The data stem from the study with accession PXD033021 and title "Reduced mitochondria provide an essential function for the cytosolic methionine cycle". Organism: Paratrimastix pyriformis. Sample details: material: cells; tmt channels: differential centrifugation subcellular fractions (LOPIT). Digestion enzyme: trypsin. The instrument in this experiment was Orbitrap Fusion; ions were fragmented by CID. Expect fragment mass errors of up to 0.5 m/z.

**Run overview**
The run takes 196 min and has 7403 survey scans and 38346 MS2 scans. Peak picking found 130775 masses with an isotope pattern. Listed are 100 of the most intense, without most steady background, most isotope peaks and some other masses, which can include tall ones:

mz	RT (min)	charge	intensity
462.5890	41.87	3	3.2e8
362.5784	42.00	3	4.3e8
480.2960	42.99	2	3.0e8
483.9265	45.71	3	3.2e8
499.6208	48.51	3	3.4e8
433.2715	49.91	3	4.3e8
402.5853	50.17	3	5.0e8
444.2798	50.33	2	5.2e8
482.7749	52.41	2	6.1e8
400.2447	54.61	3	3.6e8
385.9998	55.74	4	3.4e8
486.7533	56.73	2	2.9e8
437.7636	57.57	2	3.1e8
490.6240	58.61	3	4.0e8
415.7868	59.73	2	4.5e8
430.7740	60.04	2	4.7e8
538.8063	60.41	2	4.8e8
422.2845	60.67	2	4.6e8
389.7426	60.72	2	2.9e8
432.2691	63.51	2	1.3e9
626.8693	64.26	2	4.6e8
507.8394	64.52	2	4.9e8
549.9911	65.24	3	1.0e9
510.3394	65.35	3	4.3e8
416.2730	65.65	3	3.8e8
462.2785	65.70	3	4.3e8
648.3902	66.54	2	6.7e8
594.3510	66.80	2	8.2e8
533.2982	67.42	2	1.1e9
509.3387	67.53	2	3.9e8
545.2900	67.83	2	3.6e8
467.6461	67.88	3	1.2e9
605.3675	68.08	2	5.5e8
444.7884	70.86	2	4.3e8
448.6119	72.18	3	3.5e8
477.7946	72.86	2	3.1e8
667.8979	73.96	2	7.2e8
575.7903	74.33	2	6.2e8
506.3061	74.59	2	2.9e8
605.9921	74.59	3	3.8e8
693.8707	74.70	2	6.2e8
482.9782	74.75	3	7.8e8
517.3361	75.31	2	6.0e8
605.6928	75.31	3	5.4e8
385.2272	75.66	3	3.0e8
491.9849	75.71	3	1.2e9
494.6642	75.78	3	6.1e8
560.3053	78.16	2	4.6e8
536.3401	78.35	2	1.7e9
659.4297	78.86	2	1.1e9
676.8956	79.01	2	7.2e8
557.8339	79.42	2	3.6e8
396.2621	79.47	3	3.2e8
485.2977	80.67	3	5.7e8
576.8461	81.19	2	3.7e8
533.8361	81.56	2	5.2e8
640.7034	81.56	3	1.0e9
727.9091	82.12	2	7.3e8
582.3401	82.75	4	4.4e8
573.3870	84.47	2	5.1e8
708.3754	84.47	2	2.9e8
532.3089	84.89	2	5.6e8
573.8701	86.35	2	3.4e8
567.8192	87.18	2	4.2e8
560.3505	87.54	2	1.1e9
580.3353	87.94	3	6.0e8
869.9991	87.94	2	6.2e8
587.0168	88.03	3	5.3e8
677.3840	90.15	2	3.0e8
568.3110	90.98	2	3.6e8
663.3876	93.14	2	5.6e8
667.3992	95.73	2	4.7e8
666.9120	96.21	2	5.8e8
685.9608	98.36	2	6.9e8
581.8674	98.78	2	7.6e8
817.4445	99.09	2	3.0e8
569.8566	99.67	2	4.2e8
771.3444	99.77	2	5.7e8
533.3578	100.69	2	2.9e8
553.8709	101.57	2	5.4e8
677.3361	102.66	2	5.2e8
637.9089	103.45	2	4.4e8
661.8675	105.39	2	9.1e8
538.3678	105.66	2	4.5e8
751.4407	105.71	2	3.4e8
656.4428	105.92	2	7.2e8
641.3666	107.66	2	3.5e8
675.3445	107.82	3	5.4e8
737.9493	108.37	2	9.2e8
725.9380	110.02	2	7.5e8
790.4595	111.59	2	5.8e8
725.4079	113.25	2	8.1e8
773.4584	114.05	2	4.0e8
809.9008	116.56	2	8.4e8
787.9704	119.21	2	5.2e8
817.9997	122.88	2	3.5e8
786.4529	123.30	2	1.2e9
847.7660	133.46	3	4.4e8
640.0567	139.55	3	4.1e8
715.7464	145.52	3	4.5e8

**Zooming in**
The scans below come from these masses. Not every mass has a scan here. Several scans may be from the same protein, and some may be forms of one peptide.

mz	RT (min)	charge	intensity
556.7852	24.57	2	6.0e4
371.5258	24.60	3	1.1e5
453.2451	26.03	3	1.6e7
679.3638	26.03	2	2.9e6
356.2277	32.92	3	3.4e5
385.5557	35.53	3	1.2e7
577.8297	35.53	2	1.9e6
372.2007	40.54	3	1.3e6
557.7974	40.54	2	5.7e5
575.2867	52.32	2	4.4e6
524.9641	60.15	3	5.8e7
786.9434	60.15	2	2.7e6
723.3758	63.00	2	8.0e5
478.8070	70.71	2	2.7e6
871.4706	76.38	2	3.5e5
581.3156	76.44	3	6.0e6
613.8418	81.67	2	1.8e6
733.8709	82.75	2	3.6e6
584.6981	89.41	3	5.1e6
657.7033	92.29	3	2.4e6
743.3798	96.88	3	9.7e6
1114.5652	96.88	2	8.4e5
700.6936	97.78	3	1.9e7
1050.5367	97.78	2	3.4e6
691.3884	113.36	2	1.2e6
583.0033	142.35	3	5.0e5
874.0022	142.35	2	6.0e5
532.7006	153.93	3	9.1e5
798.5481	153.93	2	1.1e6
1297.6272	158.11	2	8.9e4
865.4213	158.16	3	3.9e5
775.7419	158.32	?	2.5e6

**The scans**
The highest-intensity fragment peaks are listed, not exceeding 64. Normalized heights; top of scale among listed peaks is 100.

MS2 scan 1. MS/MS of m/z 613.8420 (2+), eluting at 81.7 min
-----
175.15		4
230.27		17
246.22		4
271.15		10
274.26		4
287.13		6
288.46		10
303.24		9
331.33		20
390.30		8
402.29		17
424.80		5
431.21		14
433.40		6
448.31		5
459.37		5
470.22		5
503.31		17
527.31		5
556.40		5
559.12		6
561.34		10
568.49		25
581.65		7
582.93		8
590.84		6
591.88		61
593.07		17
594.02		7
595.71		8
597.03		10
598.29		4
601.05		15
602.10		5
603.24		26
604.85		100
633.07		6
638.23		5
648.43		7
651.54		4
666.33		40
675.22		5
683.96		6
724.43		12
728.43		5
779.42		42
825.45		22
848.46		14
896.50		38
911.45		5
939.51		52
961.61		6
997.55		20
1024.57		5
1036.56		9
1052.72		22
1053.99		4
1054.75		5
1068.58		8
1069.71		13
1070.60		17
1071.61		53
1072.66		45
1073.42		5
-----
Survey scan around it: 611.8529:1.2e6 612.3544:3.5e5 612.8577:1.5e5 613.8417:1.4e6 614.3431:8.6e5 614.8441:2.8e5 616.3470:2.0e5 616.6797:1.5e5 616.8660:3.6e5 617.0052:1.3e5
Assignments: y1 +R = 175.15 | y3 +C(cam)L = 448.31 | y4 +L = 561.34 | y5 +Y = 724.43 | y6 +T = 825.45 | y7 +A = 896.50 | b1 +(tmt)-T = 331.33 | b2 +A = 402.29 | b3 +T = 503.31 | b4 +Y = 666.33 | b5 +L = 779.42 | b6 +C(cam) = 939.51 | b7 +L = 1052.72 | y2-NH3 = 271.15 | y3-NH3 = 431.21 | b4-H2O = 648.43 | a1 = 303.24 | a7 = 1024.57 | prec-H2O^2 = 604.85
Leading candidate: (tmt)-TATYLC(cam)LR
Estimated confidence: firm

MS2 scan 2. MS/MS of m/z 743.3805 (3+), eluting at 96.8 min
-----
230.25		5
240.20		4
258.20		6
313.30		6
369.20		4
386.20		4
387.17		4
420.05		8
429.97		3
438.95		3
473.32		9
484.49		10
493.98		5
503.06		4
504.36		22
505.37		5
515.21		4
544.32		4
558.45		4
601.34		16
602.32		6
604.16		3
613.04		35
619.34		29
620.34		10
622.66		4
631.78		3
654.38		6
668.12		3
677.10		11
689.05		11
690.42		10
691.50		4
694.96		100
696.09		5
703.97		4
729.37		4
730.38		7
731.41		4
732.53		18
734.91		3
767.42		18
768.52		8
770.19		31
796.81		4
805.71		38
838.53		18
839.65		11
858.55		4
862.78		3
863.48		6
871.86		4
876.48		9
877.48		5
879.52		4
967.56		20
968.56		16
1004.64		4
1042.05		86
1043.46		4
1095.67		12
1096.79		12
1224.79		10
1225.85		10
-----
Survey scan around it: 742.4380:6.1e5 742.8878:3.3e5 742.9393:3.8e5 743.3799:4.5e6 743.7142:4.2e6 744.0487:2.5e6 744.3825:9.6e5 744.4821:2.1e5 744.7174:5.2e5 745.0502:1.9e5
Assignments: y2 +K(tmt)Q = 504.36 | y3 +D = 619.34 | y4 +A = 690.42 | y6 +EG = 876.48 | y6^2 = 438.95 | y7 +Q = 1004.64 | b3 +(tmt)-YFN = 654.38 | b4 +I = 767.42 | b5 +A = 838.53 | b6 +E = 967.56 | b6^2 = 484.49 | b7 +Q = 1095.67 | b8 +E = 1224.79 | b8^2 = 613.04 | b9^2 +Q = 677.10 | b11^2 +EG = 770.19 | b12^2 +A = 805.71 | y3-H2O = 601.34 | y5-H2O = 729.37 | y5-NH3 = 730.38 | y6-H2O = 858.55 | b10-H2O^2 = 732.53 | y2 isotope = 505.37 | y3 isotope = 620.34 | y4 isotope = 691.50 | b4 isotope = 768.52 | b5 isotope = 839.65 | y6 isotope = 877.48
Leading candidate: (tmt)-YFNIAEQEQEGADK(tmt)Q
Estimated confidence: firm

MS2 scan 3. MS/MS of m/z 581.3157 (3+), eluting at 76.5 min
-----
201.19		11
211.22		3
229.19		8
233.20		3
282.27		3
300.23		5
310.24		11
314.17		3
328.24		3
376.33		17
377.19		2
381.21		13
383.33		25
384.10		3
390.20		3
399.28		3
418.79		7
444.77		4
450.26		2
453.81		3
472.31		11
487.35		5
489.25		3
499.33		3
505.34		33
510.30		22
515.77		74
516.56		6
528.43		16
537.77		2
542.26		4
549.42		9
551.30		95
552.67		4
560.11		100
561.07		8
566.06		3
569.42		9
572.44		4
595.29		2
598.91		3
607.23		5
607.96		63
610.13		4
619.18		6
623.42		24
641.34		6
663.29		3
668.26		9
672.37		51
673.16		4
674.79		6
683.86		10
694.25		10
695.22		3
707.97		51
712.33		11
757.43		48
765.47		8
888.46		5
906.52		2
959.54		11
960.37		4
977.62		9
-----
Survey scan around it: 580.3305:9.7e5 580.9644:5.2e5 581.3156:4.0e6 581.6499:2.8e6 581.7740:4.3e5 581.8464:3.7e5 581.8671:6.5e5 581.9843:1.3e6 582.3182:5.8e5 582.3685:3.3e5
Assignments: y1 +K(tmt) = 376.33 | y2 +E = 505.34 | y3 +Y = 668.26 | y4 +P = 765.47 | y4^2 = 383.33 | y7^2 +GHA = 515.77 | y8^2 +A = 551.30 | y9^2 +I = 607.96 | y10^2 +E = 672.37 | y11^2 +A = 707.97 | y11^3 = 472.31 | y12^2 +V = 757.43 | b2 +EV = 229.19 | b3 +V = 328.24 | b4 +A = 399.28 | b5 +E = 528.43 | b6 +I = 641.34 | b7 +A = 712.33 | b9 +GH = 906.52 | b9^2 = 453.81 | b10 +A = 977.62 | b10^2 = 489.25 | b11^2 +P = 537.77 | b13^2 +YE = 683.86 | b2-H2O = 211.22 | b3-H2O = 310.24 | b4-H2O = 381.21 | b5-H2O = 510.30 | b6-H2O = 623.42 | b10-H2O = 959.54 | a2 = 201.19 | a3 = 300.23 | y1 isotope = 377.19 | b10-H2O isotope = 960.37
Leading candidate: EVVAEIAGHAPYEK(tmt)
Estimated confidence: firm

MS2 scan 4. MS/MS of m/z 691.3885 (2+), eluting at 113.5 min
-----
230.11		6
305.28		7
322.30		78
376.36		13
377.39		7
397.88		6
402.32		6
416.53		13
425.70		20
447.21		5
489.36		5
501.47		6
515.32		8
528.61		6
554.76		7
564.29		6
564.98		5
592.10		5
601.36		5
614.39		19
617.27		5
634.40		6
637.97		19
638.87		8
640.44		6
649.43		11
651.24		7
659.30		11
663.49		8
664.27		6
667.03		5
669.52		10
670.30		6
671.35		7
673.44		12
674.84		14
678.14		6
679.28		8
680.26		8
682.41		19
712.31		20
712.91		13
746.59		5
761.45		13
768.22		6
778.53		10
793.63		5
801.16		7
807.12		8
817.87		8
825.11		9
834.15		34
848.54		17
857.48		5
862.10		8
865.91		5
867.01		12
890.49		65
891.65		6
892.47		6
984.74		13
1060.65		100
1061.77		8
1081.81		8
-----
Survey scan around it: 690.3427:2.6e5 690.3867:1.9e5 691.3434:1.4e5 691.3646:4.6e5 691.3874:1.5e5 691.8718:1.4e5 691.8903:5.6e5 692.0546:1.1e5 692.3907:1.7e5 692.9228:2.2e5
Assignments: y2 +FR = 322.30 | b2 +(tmt)-AT = 402.32 | b3 +I = 515.32 | b4 +V = 614.39 | b5 +F = 761.45 | b6 +S = 848.54 | b8 +PD = 1060.65 | prec-H2O^2 = 682.41 | b8 isotope = 1061.77
Leading candidate: (tmt)-ATIVFSPDFR
Estimated confidence: firm

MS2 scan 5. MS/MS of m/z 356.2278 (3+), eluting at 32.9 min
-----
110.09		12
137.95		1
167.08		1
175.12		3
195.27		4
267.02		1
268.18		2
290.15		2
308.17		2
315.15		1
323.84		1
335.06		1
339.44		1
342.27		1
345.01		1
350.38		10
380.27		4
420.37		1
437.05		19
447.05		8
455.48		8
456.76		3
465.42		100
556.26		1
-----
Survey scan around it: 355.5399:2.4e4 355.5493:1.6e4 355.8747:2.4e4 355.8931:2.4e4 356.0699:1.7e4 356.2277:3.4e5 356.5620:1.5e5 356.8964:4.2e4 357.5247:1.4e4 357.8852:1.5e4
Assignments: y1 +R = 175.12 | y4^2 +LNK(tmt) = 380.27 | y5^2 +L = 437.05 | y6^2 +G = 465.42 | b2 +HG = 195.27 | b6^2 = 447.05 | prec-H2O^3 = 350.38 | immonium H = 110.09
Leading candidate: HGLLNK(tmt)R
Estimated confidence: firm

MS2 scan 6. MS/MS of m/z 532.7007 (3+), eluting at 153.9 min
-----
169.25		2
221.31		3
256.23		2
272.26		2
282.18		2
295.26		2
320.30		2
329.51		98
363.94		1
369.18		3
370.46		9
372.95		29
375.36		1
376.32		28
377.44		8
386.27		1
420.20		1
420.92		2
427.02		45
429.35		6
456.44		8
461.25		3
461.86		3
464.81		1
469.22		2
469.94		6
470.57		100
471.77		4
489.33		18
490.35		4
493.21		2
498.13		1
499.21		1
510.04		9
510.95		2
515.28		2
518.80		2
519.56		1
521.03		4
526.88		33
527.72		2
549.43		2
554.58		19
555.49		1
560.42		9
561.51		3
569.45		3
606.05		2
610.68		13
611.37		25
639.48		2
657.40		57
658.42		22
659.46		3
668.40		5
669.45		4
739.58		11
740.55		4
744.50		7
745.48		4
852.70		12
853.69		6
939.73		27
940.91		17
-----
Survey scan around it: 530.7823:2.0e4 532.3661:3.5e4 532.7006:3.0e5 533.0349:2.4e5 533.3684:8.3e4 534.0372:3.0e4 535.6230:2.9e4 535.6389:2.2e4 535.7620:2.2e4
Assignments: y1 +K(tmt) = 376.32 | y2 +L = 489.33 | y3 +A = 560.42 | y4 +P = 657.40 | y4^2 = 329.51 | y5 +S = 744.50 | y5^2 = 372.95 | y6^2 +L = 429.35 | b2 +(tmt)-LL = 456.44 | b3 +L = 569.45 | b4 +V = 668.40 | b5 +A = 739.58 | b5^2 = 370.46 | b6 +L = 852.70 | b6^2 = 427.02 | b7 +S = 939.73 | b7^2 = 470.57 | b9^2 +PA = 554.58 | b10^2 +L = 611.37 | b8-H2O^2 = 510.04 | prec-H2O^3 = 526.88 | y1 isotope = 377.44 | y2 isotope = 490.35 | y3 isotope = 561.51 | y4 isotope = 658.42 | b5 isotope = 740.55 | y5 isotope = 745.48 | b6 isotope = 853.69 | b7 isotope = 940.91
Leading candidate: (tmt)-LLLVALSPALK(tmt)
Estimated confidence: firm

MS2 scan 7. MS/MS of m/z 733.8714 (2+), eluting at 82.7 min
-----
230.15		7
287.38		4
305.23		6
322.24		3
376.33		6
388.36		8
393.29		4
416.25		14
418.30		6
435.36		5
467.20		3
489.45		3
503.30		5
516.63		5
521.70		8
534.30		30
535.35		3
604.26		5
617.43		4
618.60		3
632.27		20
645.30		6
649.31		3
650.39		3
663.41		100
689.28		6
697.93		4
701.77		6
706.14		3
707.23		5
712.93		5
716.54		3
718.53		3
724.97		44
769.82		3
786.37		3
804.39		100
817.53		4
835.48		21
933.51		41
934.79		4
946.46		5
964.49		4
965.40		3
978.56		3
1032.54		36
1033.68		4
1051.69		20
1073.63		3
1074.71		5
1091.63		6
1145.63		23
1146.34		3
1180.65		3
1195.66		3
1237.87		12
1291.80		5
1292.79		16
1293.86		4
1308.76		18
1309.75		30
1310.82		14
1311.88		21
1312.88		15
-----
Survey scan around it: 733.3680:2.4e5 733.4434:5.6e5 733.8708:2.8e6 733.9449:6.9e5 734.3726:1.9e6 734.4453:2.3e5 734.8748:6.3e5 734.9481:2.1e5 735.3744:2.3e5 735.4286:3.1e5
Assignments: y2 +FR = 322.24 | y3 +L = 435.36 | y4 +V = 534.30 | y5 +E = 663.41 | y7 +GD = 835.48 | y8 +E = 964.49 | y9 +S = 1051.69 | y10 +E = 1180.65 | b1 +(tmt)-G = 287.38 | b2 +E = 416.25 | b3 +S = 503.30 | b4 +E = 632.27 | b5 +G = 689.28 | b6 +D = 804.39 | b7 +E = 933.51 | b8 +V = 1032.54 | b9 +L = 1145.63 | b10 +F = 1292.79 | y2-NH3 = 305.23 | y7-H2O = 817.53 | y8-H2O = 946.46 | b6-H2O = 786.37 | a2 = 388.36 | a4 = 604.26 | prec-H2O^2 = 724.97 | y4 isotope = 535.35 | y8 isotope = 965.40 | b10 isotope = 1293.86
Leading candidate: (tmt)-GESEGDEVLFR
Estimated confidence: firm

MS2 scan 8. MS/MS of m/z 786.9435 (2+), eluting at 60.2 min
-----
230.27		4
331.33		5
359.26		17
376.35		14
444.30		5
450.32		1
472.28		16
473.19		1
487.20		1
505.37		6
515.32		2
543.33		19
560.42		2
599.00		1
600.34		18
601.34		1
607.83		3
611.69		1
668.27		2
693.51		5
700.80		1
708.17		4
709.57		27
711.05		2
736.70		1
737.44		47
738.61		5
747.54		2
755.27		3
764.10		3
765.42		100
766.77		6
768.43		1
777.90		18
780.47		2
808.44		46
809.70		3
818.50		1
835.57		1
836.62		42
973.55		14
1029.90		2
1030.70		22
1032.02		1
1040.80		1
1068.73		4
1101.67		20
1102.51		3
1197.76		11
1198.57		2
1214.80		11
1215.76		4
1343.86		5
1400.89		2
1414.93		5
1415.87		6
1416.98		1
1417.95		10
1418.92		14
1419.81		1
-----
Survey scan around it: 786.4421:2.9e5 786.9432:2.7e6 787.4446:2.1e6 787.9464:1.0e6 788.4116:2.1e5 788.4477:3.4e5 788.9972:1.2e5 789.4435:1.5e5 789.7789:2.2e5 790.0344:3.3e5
Against scan 3, this peptide measures about 169.05 Da lighter. Recurring here: that scan's y1, y2, y3, y4 and y9^2. Shifted by that mass: scan 3's b5 to 359.26 (b1 here), b6 to 472.28 (b2 here), b7 to 543.33 (b3 here), b9 to 737.44 (b5 here), b10 to 808.44 (b6 here).
Assignments: y1 +K(tmt) = 376.35 | y2 +E = 505.37 | y3 +Y = 668.27 | y4 +P = 765.42 | y5 +A = 836.62 | y6 +H = 973.55 | y7 +G = 1030.70 | y8 +A = 1101.67 | y9 +I = 1214.80 | y9^2 = 607.83 | b1 +(tmt)-E = 359.26 | b2 +I = 472.28 | b3 +A = 543.33 | b4 +G = 600.34 | b5 +H = 737.44 | b6 +A = 808.44 | b8 +PY = 1068.73 | y5-H2O = 818.50 | a1 = 331.33 | a2 = 444.30 | a3 = 515.32 | b9 or y9-NH3 = 1197.76 | prec-H2O^2 = 777.90 | b2 isotope = 473.19 | b4 isotope = 601.34 | b5 isotope = 738.61 | y8 isotope = 1102.51 | y9 isotope = 1215.76
Leading candidate: (tmt)-EIAGHAPYEK(tmt)
Estimated confidence: firm

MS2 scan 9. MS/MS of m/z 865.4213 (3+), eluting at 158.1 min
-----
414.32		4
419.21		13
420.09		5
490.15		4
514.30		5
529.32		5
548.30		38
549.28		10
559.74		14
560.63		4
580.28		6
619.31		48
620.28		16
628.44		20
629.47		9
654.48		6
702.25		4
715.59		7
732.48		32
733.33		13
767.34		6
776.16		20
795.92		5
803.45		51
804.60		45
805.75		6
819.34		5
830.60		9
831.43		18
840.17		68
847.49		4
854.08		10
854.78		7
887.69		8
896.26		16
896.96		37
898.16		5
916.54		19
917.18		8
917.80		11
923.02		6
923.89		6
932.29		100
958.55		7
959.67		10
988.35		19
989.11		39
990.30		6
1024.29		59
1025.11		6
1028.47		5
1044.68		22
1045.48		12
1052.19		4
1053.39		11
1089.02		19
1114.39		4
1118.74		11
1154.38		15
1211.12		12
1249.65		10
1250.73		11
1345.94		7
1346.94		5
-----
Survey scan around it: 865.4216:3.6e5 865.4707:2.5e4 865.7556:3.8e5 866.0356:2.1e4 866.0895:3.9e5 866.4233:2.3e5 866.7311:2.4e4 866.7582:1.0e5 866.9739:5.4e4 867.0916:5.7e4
Assignments: y3 +MLR = 419.21 | y4 +E = 548.30 | y5 +A = 619.31 | y6 +L = 732.48 | y7 +A = 803.45 | y8 +I = 916.54 | y10 +GA = 1044.68 | y15^2 = 819.34 | b2 +(tmt)-AL = 414.32 | b3 +D = 529.32 | b4 +V = 628.44 | b6 +SD = 830.60 | b7 +Q = 958.55 | b8^2 +C(cam) = 559.74 | b9 +M = 1249.65 | b12^2 +GDE = 776.16 | b14^2 +GA = 840.17 | b15^2 +I = 896.26 | b16^2 +A = 932.29 | b17^2 +L = 988.35 | b18^2 +A = 1024.29 | b20^2 +EM = 1154.38 | b15-H2O^2 = 887.69 | b16-H2O^2 = 923.02 | y3 isotope = 420.09 | y4 isotope = 549.28 | y5 isotope = 620.28 | b4 isotope = 629.47 | y6 isotope = 733.33
Leading candidate: (tmt)-ALDVSDQC(cam)MGDEGAIALAEMLR
Estimated confidence: firm

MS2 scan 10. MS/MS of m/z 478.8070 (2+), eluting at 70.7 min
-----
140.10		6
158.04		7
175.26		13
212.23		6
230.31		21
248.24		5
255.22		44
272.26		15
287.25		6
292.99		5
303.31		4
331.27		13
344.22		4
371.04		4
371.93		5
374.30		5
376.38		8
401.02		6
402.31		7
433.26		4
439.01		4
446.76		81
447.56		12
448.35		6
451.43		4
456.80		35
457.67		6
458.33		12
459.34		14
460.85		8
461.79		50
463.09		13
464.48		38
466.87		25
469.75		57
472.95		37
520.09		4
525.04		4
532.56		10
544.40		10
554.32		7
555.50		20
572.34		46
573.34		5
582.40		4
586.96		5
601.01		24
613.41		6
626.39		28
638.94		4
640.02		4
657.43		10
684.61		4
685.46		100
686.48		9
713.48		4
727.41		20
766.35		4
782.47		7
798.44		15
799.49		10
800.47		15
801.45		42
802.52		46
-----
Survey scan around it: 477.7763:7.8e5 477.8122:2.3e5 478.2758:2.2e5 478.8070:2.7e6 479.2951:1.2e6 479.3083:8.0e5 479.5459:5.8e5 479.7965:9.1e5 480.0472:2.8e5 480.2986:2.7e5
Assignments: y1 +R = 175.26 | y2 +P = 272.26 | y5 +GLL = 555.50 | y6 +A = 626.39 | b1 +(tmt)-T = 331.27 | b2 +A = 402.31 | b3 +G = 459.34 | b4 +L = 572.34 | b5 +L = 685.46 | b6 +P = 782.47 | y1-NH3 = 158.04 | y2-NH3 = 255.22 | b4-H2O = 554.32 | a1 = 303.31 | a2 = 374.30 | a4 = 544.40 | prec-H2O^2 = 469.75 | b4 isotope = 573.34 | b5 isotope = 686.48
Leading candidate: (tmt)-TAGLLPR
Estimated confidence: fair
Also possible: (tmt)-TAGIIPR, speculative
Mass alone cannot separate the I and L versions.

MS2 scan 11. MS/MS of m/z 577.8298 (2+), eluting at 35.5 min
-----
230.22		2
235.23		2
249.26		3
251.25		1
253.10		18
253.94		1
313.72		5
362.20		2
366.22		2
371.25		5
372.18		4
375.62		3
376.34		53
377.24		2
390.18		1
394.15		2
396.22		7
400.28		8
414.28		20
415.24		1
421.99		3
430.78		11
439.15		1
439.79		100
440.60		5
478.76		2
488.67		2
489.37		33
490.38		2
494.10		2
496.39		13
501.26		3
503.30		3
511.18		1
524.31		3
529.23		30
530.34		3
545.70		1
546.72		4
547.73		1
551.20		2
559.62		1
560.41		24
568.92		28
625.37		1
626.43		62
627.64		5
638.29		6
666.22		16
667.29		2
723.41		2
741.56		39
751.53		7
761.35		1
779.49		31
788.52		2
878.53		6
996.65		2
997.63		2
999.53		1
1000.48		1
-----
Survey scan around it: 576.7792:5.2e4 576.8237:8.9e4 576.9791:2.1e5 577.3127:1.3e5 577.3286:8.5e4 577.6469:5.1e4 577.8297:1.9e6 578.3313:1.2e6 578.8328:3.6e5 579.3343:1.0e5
Assignments: y1 +K(tmt) = 376.34 | y2 +I = 489.37 | y3 +H = 626.43 | y4 +D = 741.56 | y4^2 = 371.25 | y5 +H = 878.53 | y5^2 = 439.79 | y6^2 +L = 496.39 | b3 +YLH = 414.28 | b4 +D = 529.23 | b5 +H = 666.22 | b6 +I = 779.49 | y5-H2O^2 = 430.78 | b3-H2O = 396.22 | a2 = 249.26 | a4 = 501.26 | a5 = 638.29 | prec-H2O^2 = 568.92 | y1 isotope = 377.24 | b3 isotope = 415.24 | y2 isotope = 490.38 | b4 isotope = 530.34 | b5 isotope = 667.29
Leading candidate: YLHDHIK(tmt)
Estimated confidence: firm

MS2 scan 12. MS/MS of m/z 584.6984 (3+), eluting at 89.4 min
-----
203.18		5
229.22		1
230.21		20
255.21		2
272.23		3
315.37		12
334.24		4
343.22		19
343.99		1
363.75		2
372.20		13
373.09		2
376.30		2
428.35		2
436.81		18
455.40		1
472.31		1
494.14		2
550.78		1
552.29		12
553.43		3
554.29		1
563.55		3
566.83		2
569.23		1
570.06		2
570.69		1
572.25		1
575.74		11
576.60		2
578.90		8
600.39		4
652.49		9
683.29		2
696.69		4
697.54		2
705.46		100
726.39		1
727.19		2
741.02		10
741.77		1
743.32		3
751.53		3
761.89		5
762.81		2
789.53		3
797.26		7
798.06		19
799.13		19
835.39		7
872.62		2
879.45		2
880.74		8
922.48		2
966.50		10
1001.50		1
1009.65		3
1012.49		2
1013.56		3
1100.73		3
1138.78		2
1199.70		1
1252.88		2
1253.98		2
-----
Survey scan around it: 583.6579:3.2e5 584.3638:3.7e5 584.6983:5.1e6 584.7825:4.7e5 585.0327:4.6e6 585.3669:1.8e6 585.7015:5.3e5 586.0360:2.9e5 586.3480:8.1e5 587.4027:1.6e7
Assignments: y2 +PR = 272.23 | y4^2 +NK(tmt) = 372.20 | y5 +E = 872.62 | y5^2 = 436.81 | y7 +VE = 1100.73 | y8 +V = 1199.70 | y8^2 = 600.39 | y10^2 +PI = 705.46 | b1 +(tmt)-I = 343.22 | b4 +PIV = 652.49 | b5 +V = 751.53 | b6 +E = 880.74 | b7 +E = 1009.65 | b9^2 +NK(tmt) = 741.02 | b10^2 +P = 789.53 | y2-NH3 = 255.21 | y3^2 or a1 = 315.37 | prec-H2O^3 = 578.90
Leading candidate: (tmt)-IPIVVEENK(tmt)PR
Estimated confidence: firm

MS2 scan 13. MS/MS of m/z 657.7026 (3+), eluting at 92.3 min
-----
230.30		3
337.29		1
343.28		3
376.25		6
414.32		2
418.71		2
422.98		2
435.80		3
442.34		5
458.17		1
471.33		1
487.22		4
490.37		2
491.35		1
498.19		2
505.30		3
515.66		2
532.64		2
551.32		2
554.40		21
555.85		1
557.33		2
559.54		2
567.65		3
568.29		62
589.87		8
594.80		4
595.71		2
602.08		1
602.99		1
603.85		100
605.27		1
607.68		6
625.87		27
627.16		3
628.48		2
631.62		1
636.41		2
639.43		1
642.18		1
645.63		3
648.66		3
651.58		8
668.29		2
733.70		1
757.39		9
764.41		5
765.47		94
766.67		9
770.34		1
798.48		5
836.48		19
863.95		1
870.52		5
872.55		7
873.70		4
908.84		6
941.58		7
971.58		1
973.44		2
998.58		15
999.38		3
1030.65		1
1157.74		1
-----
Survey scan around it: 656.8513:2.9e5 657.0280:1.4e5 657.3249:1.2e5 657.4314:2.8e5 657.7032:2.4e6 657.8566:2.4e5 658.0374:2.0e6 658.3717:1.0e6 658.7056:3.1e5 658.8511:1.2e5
Relative to scan 3, this peptide measures about 229.16 Da heavier. Shared peaks include scan 3's y1, y2, y3, y4 and y8^2. Shifted by that mass, divided by the ion's charge: scan 3's b3 to 557.33, b6 to 870.52, b7 to 941.58, b9^2 to 568.29, b10^2 to 603.85.
Assignments: y1 +K(tmt) = 376.25 | y2 +E = 505.30 | y3 +Y = 668.29 | y4 +P = 765.47 | y5 +A = 836.48 | y8^2 +AGH = 551.32 | b3 +(tmt)-EVV = 557.33 | b6 +AEI = 870.52 | b7 +A = 941.58 | b8 +G = 998.58 | b9^2 +H = 568.29 | b10^2 +A = 603.85 | b10-H2O^2 = 594.80 | b5 or y12^2 = 757.39 | b8 isotope = 999.38
Leading candidate: (tmt)-EVVAEIAGHAPYEK(tmt)
Estimated confidence: firm

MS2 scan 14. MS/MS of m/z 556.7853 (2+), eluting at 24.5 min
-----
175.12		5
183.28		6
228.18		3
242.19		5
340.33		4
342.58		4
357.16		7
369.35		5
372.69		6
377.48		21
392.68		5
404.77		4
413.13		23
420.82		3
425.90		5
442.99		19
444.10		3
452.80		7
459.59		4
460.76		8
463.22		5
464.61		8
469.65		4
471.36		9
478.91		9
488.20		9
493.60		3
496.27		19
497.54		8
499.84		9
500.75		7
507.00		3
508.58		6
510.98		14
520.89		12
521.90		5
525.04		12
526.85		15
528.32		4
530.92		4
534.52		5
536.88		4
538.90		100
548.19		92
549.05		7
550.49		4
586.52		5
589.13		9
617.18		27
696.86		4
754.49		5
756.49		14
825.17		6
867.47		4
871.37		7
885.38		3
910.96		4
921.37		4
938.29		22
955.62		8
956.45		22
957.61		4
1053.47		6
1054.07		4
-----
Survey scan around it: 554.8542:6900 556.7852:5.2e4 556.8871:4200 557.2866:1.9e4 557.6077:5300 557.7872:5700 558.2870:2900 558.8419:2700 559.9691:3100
Assignments: y1 +R = 175.12 | y4 +HAL = 496.27 | y6 +ME = 756.49 | y7 +E = 885.38 | y8 +A = 956.45 | y8^2 = 478.91 | b2 +RA = 228.18 | b3 +E = 357.16 | b4 +M = 488.20 | b5 +E = 617.18 | b7^2 +HA = 413.13 | y7-H2O = 867.47 | b8-NH3 = 921.37 | prec-H2O^2 = 548.19 | y8 isotope = 957.61
Leading candidate: RAEMEHALR
Estimated confidence: firm

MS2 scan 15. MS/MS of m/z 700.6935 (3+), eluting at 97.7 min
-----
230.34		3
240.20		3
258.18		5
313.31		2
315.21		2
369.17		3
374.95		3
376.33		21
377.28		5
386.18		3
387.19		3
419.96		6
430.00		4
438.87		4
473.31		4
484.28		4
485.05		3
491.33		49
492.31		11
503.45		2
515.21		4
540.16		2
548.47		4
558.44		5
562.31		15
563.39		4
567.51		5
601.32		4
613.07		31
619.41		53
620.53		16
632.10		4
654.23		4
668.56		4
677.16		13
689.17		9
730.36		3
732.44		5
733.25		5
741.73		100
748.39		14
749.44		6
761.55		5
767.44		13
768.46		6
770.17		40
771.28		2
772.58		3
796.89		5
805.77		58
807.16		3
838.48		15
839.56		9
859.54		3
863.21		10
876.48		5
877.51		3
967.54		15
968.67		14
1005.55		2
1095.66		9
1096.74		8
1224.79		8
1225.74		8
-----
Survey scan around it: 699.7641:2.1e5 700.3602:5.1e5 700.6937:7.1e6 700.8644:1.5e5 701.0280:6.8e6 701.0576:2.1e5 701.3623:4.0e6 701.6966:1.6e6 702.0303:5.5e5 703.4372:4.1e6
Relative to scan 2, the neutral mass is about 128.06 Da lighter. The peaks in common include that scan's b4, b5, b6, b7, b8^2, b9^2, b11^2 and b12^2. Moved by the same mass: scan 2's y2 to 376.33 (y1 here), y3 to 491.33 (y2 here), y4 to 562.31 (y3 here), y6 to 748.39 (y5 here), y7 to 876.48 (y6 here).
Assignments: y1 +K(tmt) = 376.33 | y2 +D = 491.33 | y3 +A = 562.31 | y4 +G = 619.41 | y5 +E = 748.39 | y6 +Q = 876.48 | y6^2 = 438.87 | y7 +E = 1005.55 | y7^2 = 503.45 | y8^2 +Q = 567.51 | b4 = 767.44 | b5 +A = 838.48 | b6 +E = 967.54 | b7 +Q = 1095.66 | b7^2 = 548.47 | b8^2 +E = 613.07 | b9^2 +Q = 677.16 | b10^2 +E = 741.73 | b11^2 +G = 770.17 | b12^2 +A = 805.77 | b13^2 +D = 863.21 | y2-H2O = 473.31 | y6-NH3 = 859.54 | y1 isotope = 377.28 | y2 isotope = 492.31 | y3 isotope = 563.39 | y4 isotope = 620.53 | b4 isotope = 768.46 | b5 isotope = 839.56 | y6 isotope = 877.51
Leading candidate: (tmt)-YFNIAEQEQEGADK(tmt)
Estimated confidence: firm

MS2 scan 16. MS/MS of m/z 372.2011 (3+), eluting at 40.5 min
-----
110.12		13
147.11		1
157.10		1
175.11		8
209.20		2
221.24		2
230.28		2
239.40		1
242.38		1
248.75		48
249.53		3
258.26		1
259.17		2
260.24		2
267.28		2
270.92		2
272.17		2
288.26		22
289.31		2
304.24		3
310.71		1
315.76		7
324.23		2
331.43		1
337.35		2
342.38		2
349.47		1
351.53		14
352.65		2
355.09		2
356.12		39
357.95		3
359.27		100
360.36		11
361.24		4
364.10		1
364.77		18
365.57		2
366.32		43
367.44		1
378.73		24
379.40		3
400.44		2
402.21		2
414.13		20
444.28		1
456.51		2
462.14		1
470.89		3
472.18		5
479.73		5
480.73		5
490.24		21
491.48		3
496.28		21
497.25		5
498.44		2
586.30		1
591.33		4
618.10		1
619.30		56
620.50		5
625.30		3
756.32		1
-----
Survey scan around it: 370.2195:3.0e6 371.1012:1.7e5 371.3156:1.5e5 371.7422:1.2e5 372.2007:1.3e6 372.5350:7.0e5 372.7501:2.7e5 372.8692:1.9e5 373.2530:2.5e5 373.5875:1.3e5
Assignments: y1 +R = 175.11 | y2 +L = 288.26 | y3 +A = 359.27 | y4 +H = 496.28 | y4^2 = 248.75 | y5 +E = 625.30 | b2 +(tmt)-EM = 490.24 | b3 +E = 619.30 | b5^2 +HA = 414.13 | b6^2 +L = 470.89 | b2-H2O = 472.18 | a3 = 591.33 | y6^2 or b4^2 = 378.73 | prec-H2O^3 = 366.32 | immonium H = 110.12 | y3 isotope = 360.36 | y4 isotope = 497.25 | b3 isotope = 620.50
Leading candidate: (tmt)-EMEHALR
Estimated confidence: firm

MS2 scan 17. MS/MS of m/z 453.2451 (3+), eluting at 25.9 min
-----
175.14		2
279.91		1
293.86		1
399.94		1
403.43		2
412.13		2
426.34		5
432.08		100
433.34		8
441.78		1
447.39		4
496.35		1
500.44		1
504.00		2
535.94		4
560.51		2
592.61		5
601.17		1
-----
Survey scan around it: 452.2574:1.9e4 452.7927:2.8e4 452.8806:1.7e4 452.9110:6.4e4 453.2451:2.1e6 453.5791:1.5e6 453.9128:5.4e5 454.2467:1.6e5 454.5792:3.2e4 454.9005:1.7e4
Compared with scan 16, this peptide measures about 243.13 Da heavier. Shared peaks include scan 16's y4. Shifted by that mass, divided by the ion's charge: scan 16's b5^2 to 535.94 (b7^2 here), b6^2 to 592.61 (b8^2 here).
Assignments: y4 = 496.35 | b5^2 = 432.08 | b7^2 +HA = 535.94 | b8^2 +L = 592.61 | prec-H2O^3 = 447.39
Leading candidate: (tmt)-RAEM(ox)EHALR
Estimated confidence: firm

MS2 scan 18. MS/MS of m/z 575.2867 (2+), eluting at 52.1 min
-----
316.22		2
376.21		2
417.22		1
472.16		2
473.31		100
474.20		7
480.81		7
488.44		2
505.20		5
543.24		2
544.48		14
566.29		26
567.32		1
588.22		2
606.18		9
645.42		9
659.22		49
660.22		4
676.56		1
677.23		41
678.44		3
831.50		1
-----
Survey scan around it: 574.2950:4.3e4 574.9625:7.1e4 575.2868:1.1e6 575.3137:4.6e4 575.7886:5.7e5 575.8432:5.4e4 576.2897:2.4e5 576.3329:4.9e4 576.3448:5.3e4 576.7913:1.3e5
Assignments: y2 +PK(tmt) = 473.31 | y3 +A = 544.48 | y4 +T = 645.42 | y7^2 +EGE = 480.81 | b4 = 505.20 | b5 +T = 606.18 | b6 +A = 677.23 | b5-H2O = 588.22 | b6-H2O = 659.22 | prec-H2O^2 = 566.29 | y2 isotope = 474.20
Leading candidate: (ac)-M(ox)EGETAPK(tmt)
Estimated confidence: firm

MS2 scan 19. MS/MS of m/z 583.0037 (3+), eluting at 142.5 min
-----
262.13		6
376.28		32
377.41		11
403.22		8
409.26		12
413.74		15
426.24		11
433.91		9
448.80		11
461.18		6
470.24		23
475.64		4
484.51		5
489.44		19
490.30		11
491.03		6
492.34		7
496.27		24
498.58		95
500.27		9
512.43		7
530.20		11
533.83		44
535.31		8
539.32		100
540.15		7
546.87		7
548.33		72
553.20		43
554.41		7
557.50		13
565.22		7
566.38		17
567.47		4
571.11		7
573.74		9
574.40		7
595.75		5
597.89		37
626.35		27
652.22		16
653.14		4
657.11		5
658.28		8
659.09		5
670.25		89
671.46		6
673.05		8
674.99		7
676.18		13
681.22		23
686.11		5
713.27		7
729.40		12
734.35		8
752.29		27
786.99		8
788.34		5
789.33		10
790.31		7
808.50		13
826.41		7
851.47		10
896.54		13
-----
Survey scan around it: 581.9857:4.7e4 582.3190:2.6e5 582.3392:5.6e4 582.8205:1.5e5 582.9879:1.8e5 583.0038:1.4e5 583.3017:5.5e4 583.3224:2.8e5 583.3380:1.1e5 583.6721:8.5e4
Assignments: y2 +SR = 262.13 | y3 +F = 409.26 | y4 +S = 496.27 | y5 +G = 553.20 | y6 +V = 652.22 | y7^2 +V = 376.28 | b5 = 713.27 | b6 +L = 826.41 | b7^2 +L = 470.24 | b8^2 +G = 498.58 | b9^2 +V = 548.33 | b10^2 +V = 597.89 | b11^2 +G = 626.35 | b12^2 +S = 670.25 | b14^2 +FS = 786.99 | y5-H2O = 535.31 | b9-H2O^2 = 539.32 | y7-NH3 or b13-H2O^2 = 734.35 | y8 or b6-H2O = 808.50 | y6 isotope = 653.14
Leading candidate: (tmt)-GTPEVLLGVVGSFSR
Estimated confidence: good

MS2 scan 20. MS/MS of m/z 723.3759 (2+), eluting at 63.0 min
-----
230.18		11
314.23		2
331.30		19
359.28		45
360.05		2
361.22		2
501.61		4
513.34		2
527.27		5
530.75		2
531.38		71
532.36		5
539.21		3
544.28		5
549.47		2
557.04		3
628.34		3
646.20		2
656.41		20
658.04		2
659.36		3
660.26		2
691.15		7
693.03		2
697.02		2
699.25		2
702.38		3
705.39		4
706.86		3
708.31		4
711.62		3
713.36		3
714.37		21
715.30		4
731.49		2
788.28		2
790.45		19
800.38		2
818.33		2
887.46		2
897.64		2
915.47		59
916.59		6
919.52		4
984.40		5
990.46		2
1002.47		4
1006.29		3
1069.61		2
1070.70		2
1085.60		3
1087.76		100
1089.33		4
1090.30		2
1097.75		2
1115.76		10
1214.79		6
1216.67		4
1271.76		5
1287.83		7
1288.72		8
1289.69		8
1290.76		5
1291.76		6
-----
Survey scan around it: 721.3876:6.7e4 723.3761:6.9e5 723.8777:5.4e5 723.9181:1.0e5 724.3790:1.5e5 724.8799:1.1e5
Assignments: y5 = 531.38 | y8 +GSD = 790.45 | y9 +E = 919.52 | y10 +A = 990.46 | y11 +P = 1087.76 | b1 +(tmt)-E = 359.28 | b3 +PA = 527.27 | b4 +E = 656.41 | b5 +G = 713.36 | b7 +SD = 915.47 | b8 +S = 1002.47 | b9 +L = 1115.76 | b10 +V = 1214.79 | b11 +G = 1271.76 | y3-NH3 = 314.23 | y11-H2O = 1069.61 | y3 or a1 = 331.30 | prec-H2O^2 = 714.37 | y5 isotope = 532.36 | b7 isotope = 916.59 | y11-H2O isotope = 1070.70
Leading candidate: (tmt)-EPAEGSDSLVGR
Estimated confidence: firm

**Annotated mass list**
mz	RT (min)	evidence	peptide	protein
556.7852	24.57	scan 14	RAEMEHALR	60S ribosomal protein L36 (A0ABQ8UQQ6)
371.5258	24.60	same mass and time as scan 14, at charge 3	RAEMEHALR	60S ribosomal protein L36 (A0ABQ8UQQ6)
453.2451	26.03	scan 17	(tmt)-RAEM(ox)EHALR	60S ribosomal protein L36 (A0ABQ8UQQ6)
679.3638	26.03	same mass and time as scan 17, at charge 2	(tmt)-RAEM(ox)EHALR	60S ribosomal protein L36 (A0ABQ8UQQ6)
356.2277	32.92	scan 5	HGLLNK(tmt)R	60S ribosomal protein L36 (A0ABQ8UQQ6)
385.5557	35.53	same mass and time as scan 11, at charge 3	YLHDHIK(tmt)	Large ribosomal subunit protein eL22 (A0ABQ8UVK2)
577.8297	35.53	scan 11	YLHDHIK(tmt)	Large ribosomal subunit protein eL22 (A0ABQ8UVK2)
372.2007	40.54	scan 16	(tmt)-EMEHALR	60S ribosomal protein L36 (A0ABQ8UQQ6)
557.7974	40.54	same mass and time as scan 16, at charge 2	(tmt)-EMEHALR	60S ribosomal protein L36 (A0ABQ8UQQ6)
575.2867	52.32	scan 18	(ac)-M(ox)EGETAPK(tmt)	60S ribosomal protein L36 (A0ABQ8UQQ6)
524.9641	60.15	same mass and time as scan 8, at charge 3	(tmt)-EIAGHAPYEK(tmt)	60S ribosomal protein L36 (A0ABQ8UQQ6)
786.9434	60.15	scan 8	(tmt)-EIAGHAPYEK(tmt)	60S ribosomal protein L36 (A0ABQ8UQQ6)
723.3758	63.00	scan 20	(tmt)-EPAEGSDSLVGR	Nuclear pore complex protein (A0ABQ8UJ38)
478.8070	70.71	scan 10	(tmt)-TAGLLPR (uncertain)	E3 ubiquitin-protein ligase listerin (A0ABQ8UT10), if the peptide is right
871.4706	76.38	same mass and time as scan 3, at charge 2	EVVAEIAGHAPYEK(tmt)	60S ribosomal protein L36 (A0ABQ8UQQ6)
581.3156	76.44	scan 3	EVVAEIAGHAPYEK(tmt)	60S ribosomal protein L36 (A0ABQ8UQQ6)
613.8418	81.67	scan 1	(tmt)-TATYLC(cam)LR	E3 ubiquitin-protein ligase listerin (A0ABQ8UT10)
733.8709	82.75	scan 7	(tmt)-GESEGDEVLFR	Nuclear pore complex protein (A0ABQ8UJ38)
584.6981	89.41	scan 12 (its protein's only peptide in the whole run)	(tmt)-IPIVVEENK(tmt)PR	Guanine nucleotide-binding protein alpha-1 subunit (A0ABQ8URP4) (rests on one peptide)
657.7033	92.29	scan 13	(tmt)-EVVAEIAGHAPYEK(tmt)	60S ribosomal protein L36 (A0ABQ8UQQ6)
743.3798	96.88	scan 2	(tmt)-YFNIAEQEQEGADK(tmt)Q	Large ribosomal subunit protein eL22 (A0ABQ8UVK2)
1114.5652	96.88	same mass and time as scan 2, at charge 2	(tmt)-YFNIAEQEQEGADK(tmt)Q	Large ribosomal subunit protein eL22 (A0ABQ8UVK2)
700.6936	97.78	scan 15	(tmt)-YFNIAEQEQEGADK(tmt)	Large ribosomal subunit protein eL22 (A0ABQ8UVK2)
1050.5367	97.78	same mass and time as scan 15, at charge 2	(tmt)-YFNIAEQEQEGADK(tmt)	Large ribosomal subunit protein eL22 (A0ABQ8UVK2)
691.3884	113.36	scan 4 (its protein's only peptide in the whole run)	(tmt)-ATIVFSPDFR	Senescence domain-containing protein (A0ABQ8UQ63) (rests on one peptide)
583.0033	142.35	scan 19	(tmt)-GTPEVLLGVVGSFSR	Leucine-rich repeat-containing protein 16 (A0ABQ8UJY2)
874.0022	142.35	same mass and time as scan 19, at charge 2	(tmt)-GTPEVLLGVVGSFSR	Leucine-rich repeat-containing protein 16 (A0ABQ8UJY2)
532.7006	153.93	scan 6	(tmt)-LLLVALSPALK(tmt)	Nuclear pore complex protein (A0ABQ8UJ38)
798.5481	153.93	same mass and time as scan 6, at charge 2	(tmt)-LLLVALSPALK(tmt)	Nuclear pore complex protein (A0ABQ8UJ38)
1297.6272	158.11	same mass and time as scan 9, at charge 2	(tmt)-ALDVSDQC(cam)MGDEGAIALAEMLR	Leucine-rich repeat-containing protein 16 (A0ABQ8UJY2)
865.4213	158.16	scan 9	(tmt)-ALDVSDQC(cam)MGDEGAIALAEMLR	Leucine-rich repeat-containing protein 16 (A0ABQ8UJY2)
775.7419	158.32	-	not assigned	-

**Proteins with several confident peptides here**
- Scans 2, 11 and 15: 3 peptides of Large ribosomal subunit protein eL22 (PAPYR_1076, A0ABQ8UVK2). These scans cover residues 36-42 and 107-121 of its 121 residues.
- Scans 3, 5, 8, 13, 14, 16, 17 and 18: 6 peptides of 60S ribosomal protein L36 (PAPYR_3021, A0ABQ8UQQ6). These scans cover residues 1-8, 22-28, 34-47 and 79-87 of its 100 residues.
- Scans 6, 7 and 20: 3 peptides of Nuclear pore complex protein (PAPYR_5333, A0ABQ8UJ38). These scans cover residues 203-213, 257-267 and 922-933 of its 1685 residues.
- Scans 9 and 19: 2 peptides of Leucine-rich repeat-containing protein 16 (PAPYR_6690, A0ABQ8UJY2). These scans cover residues 425-439 and 563-584 of its 839 residues.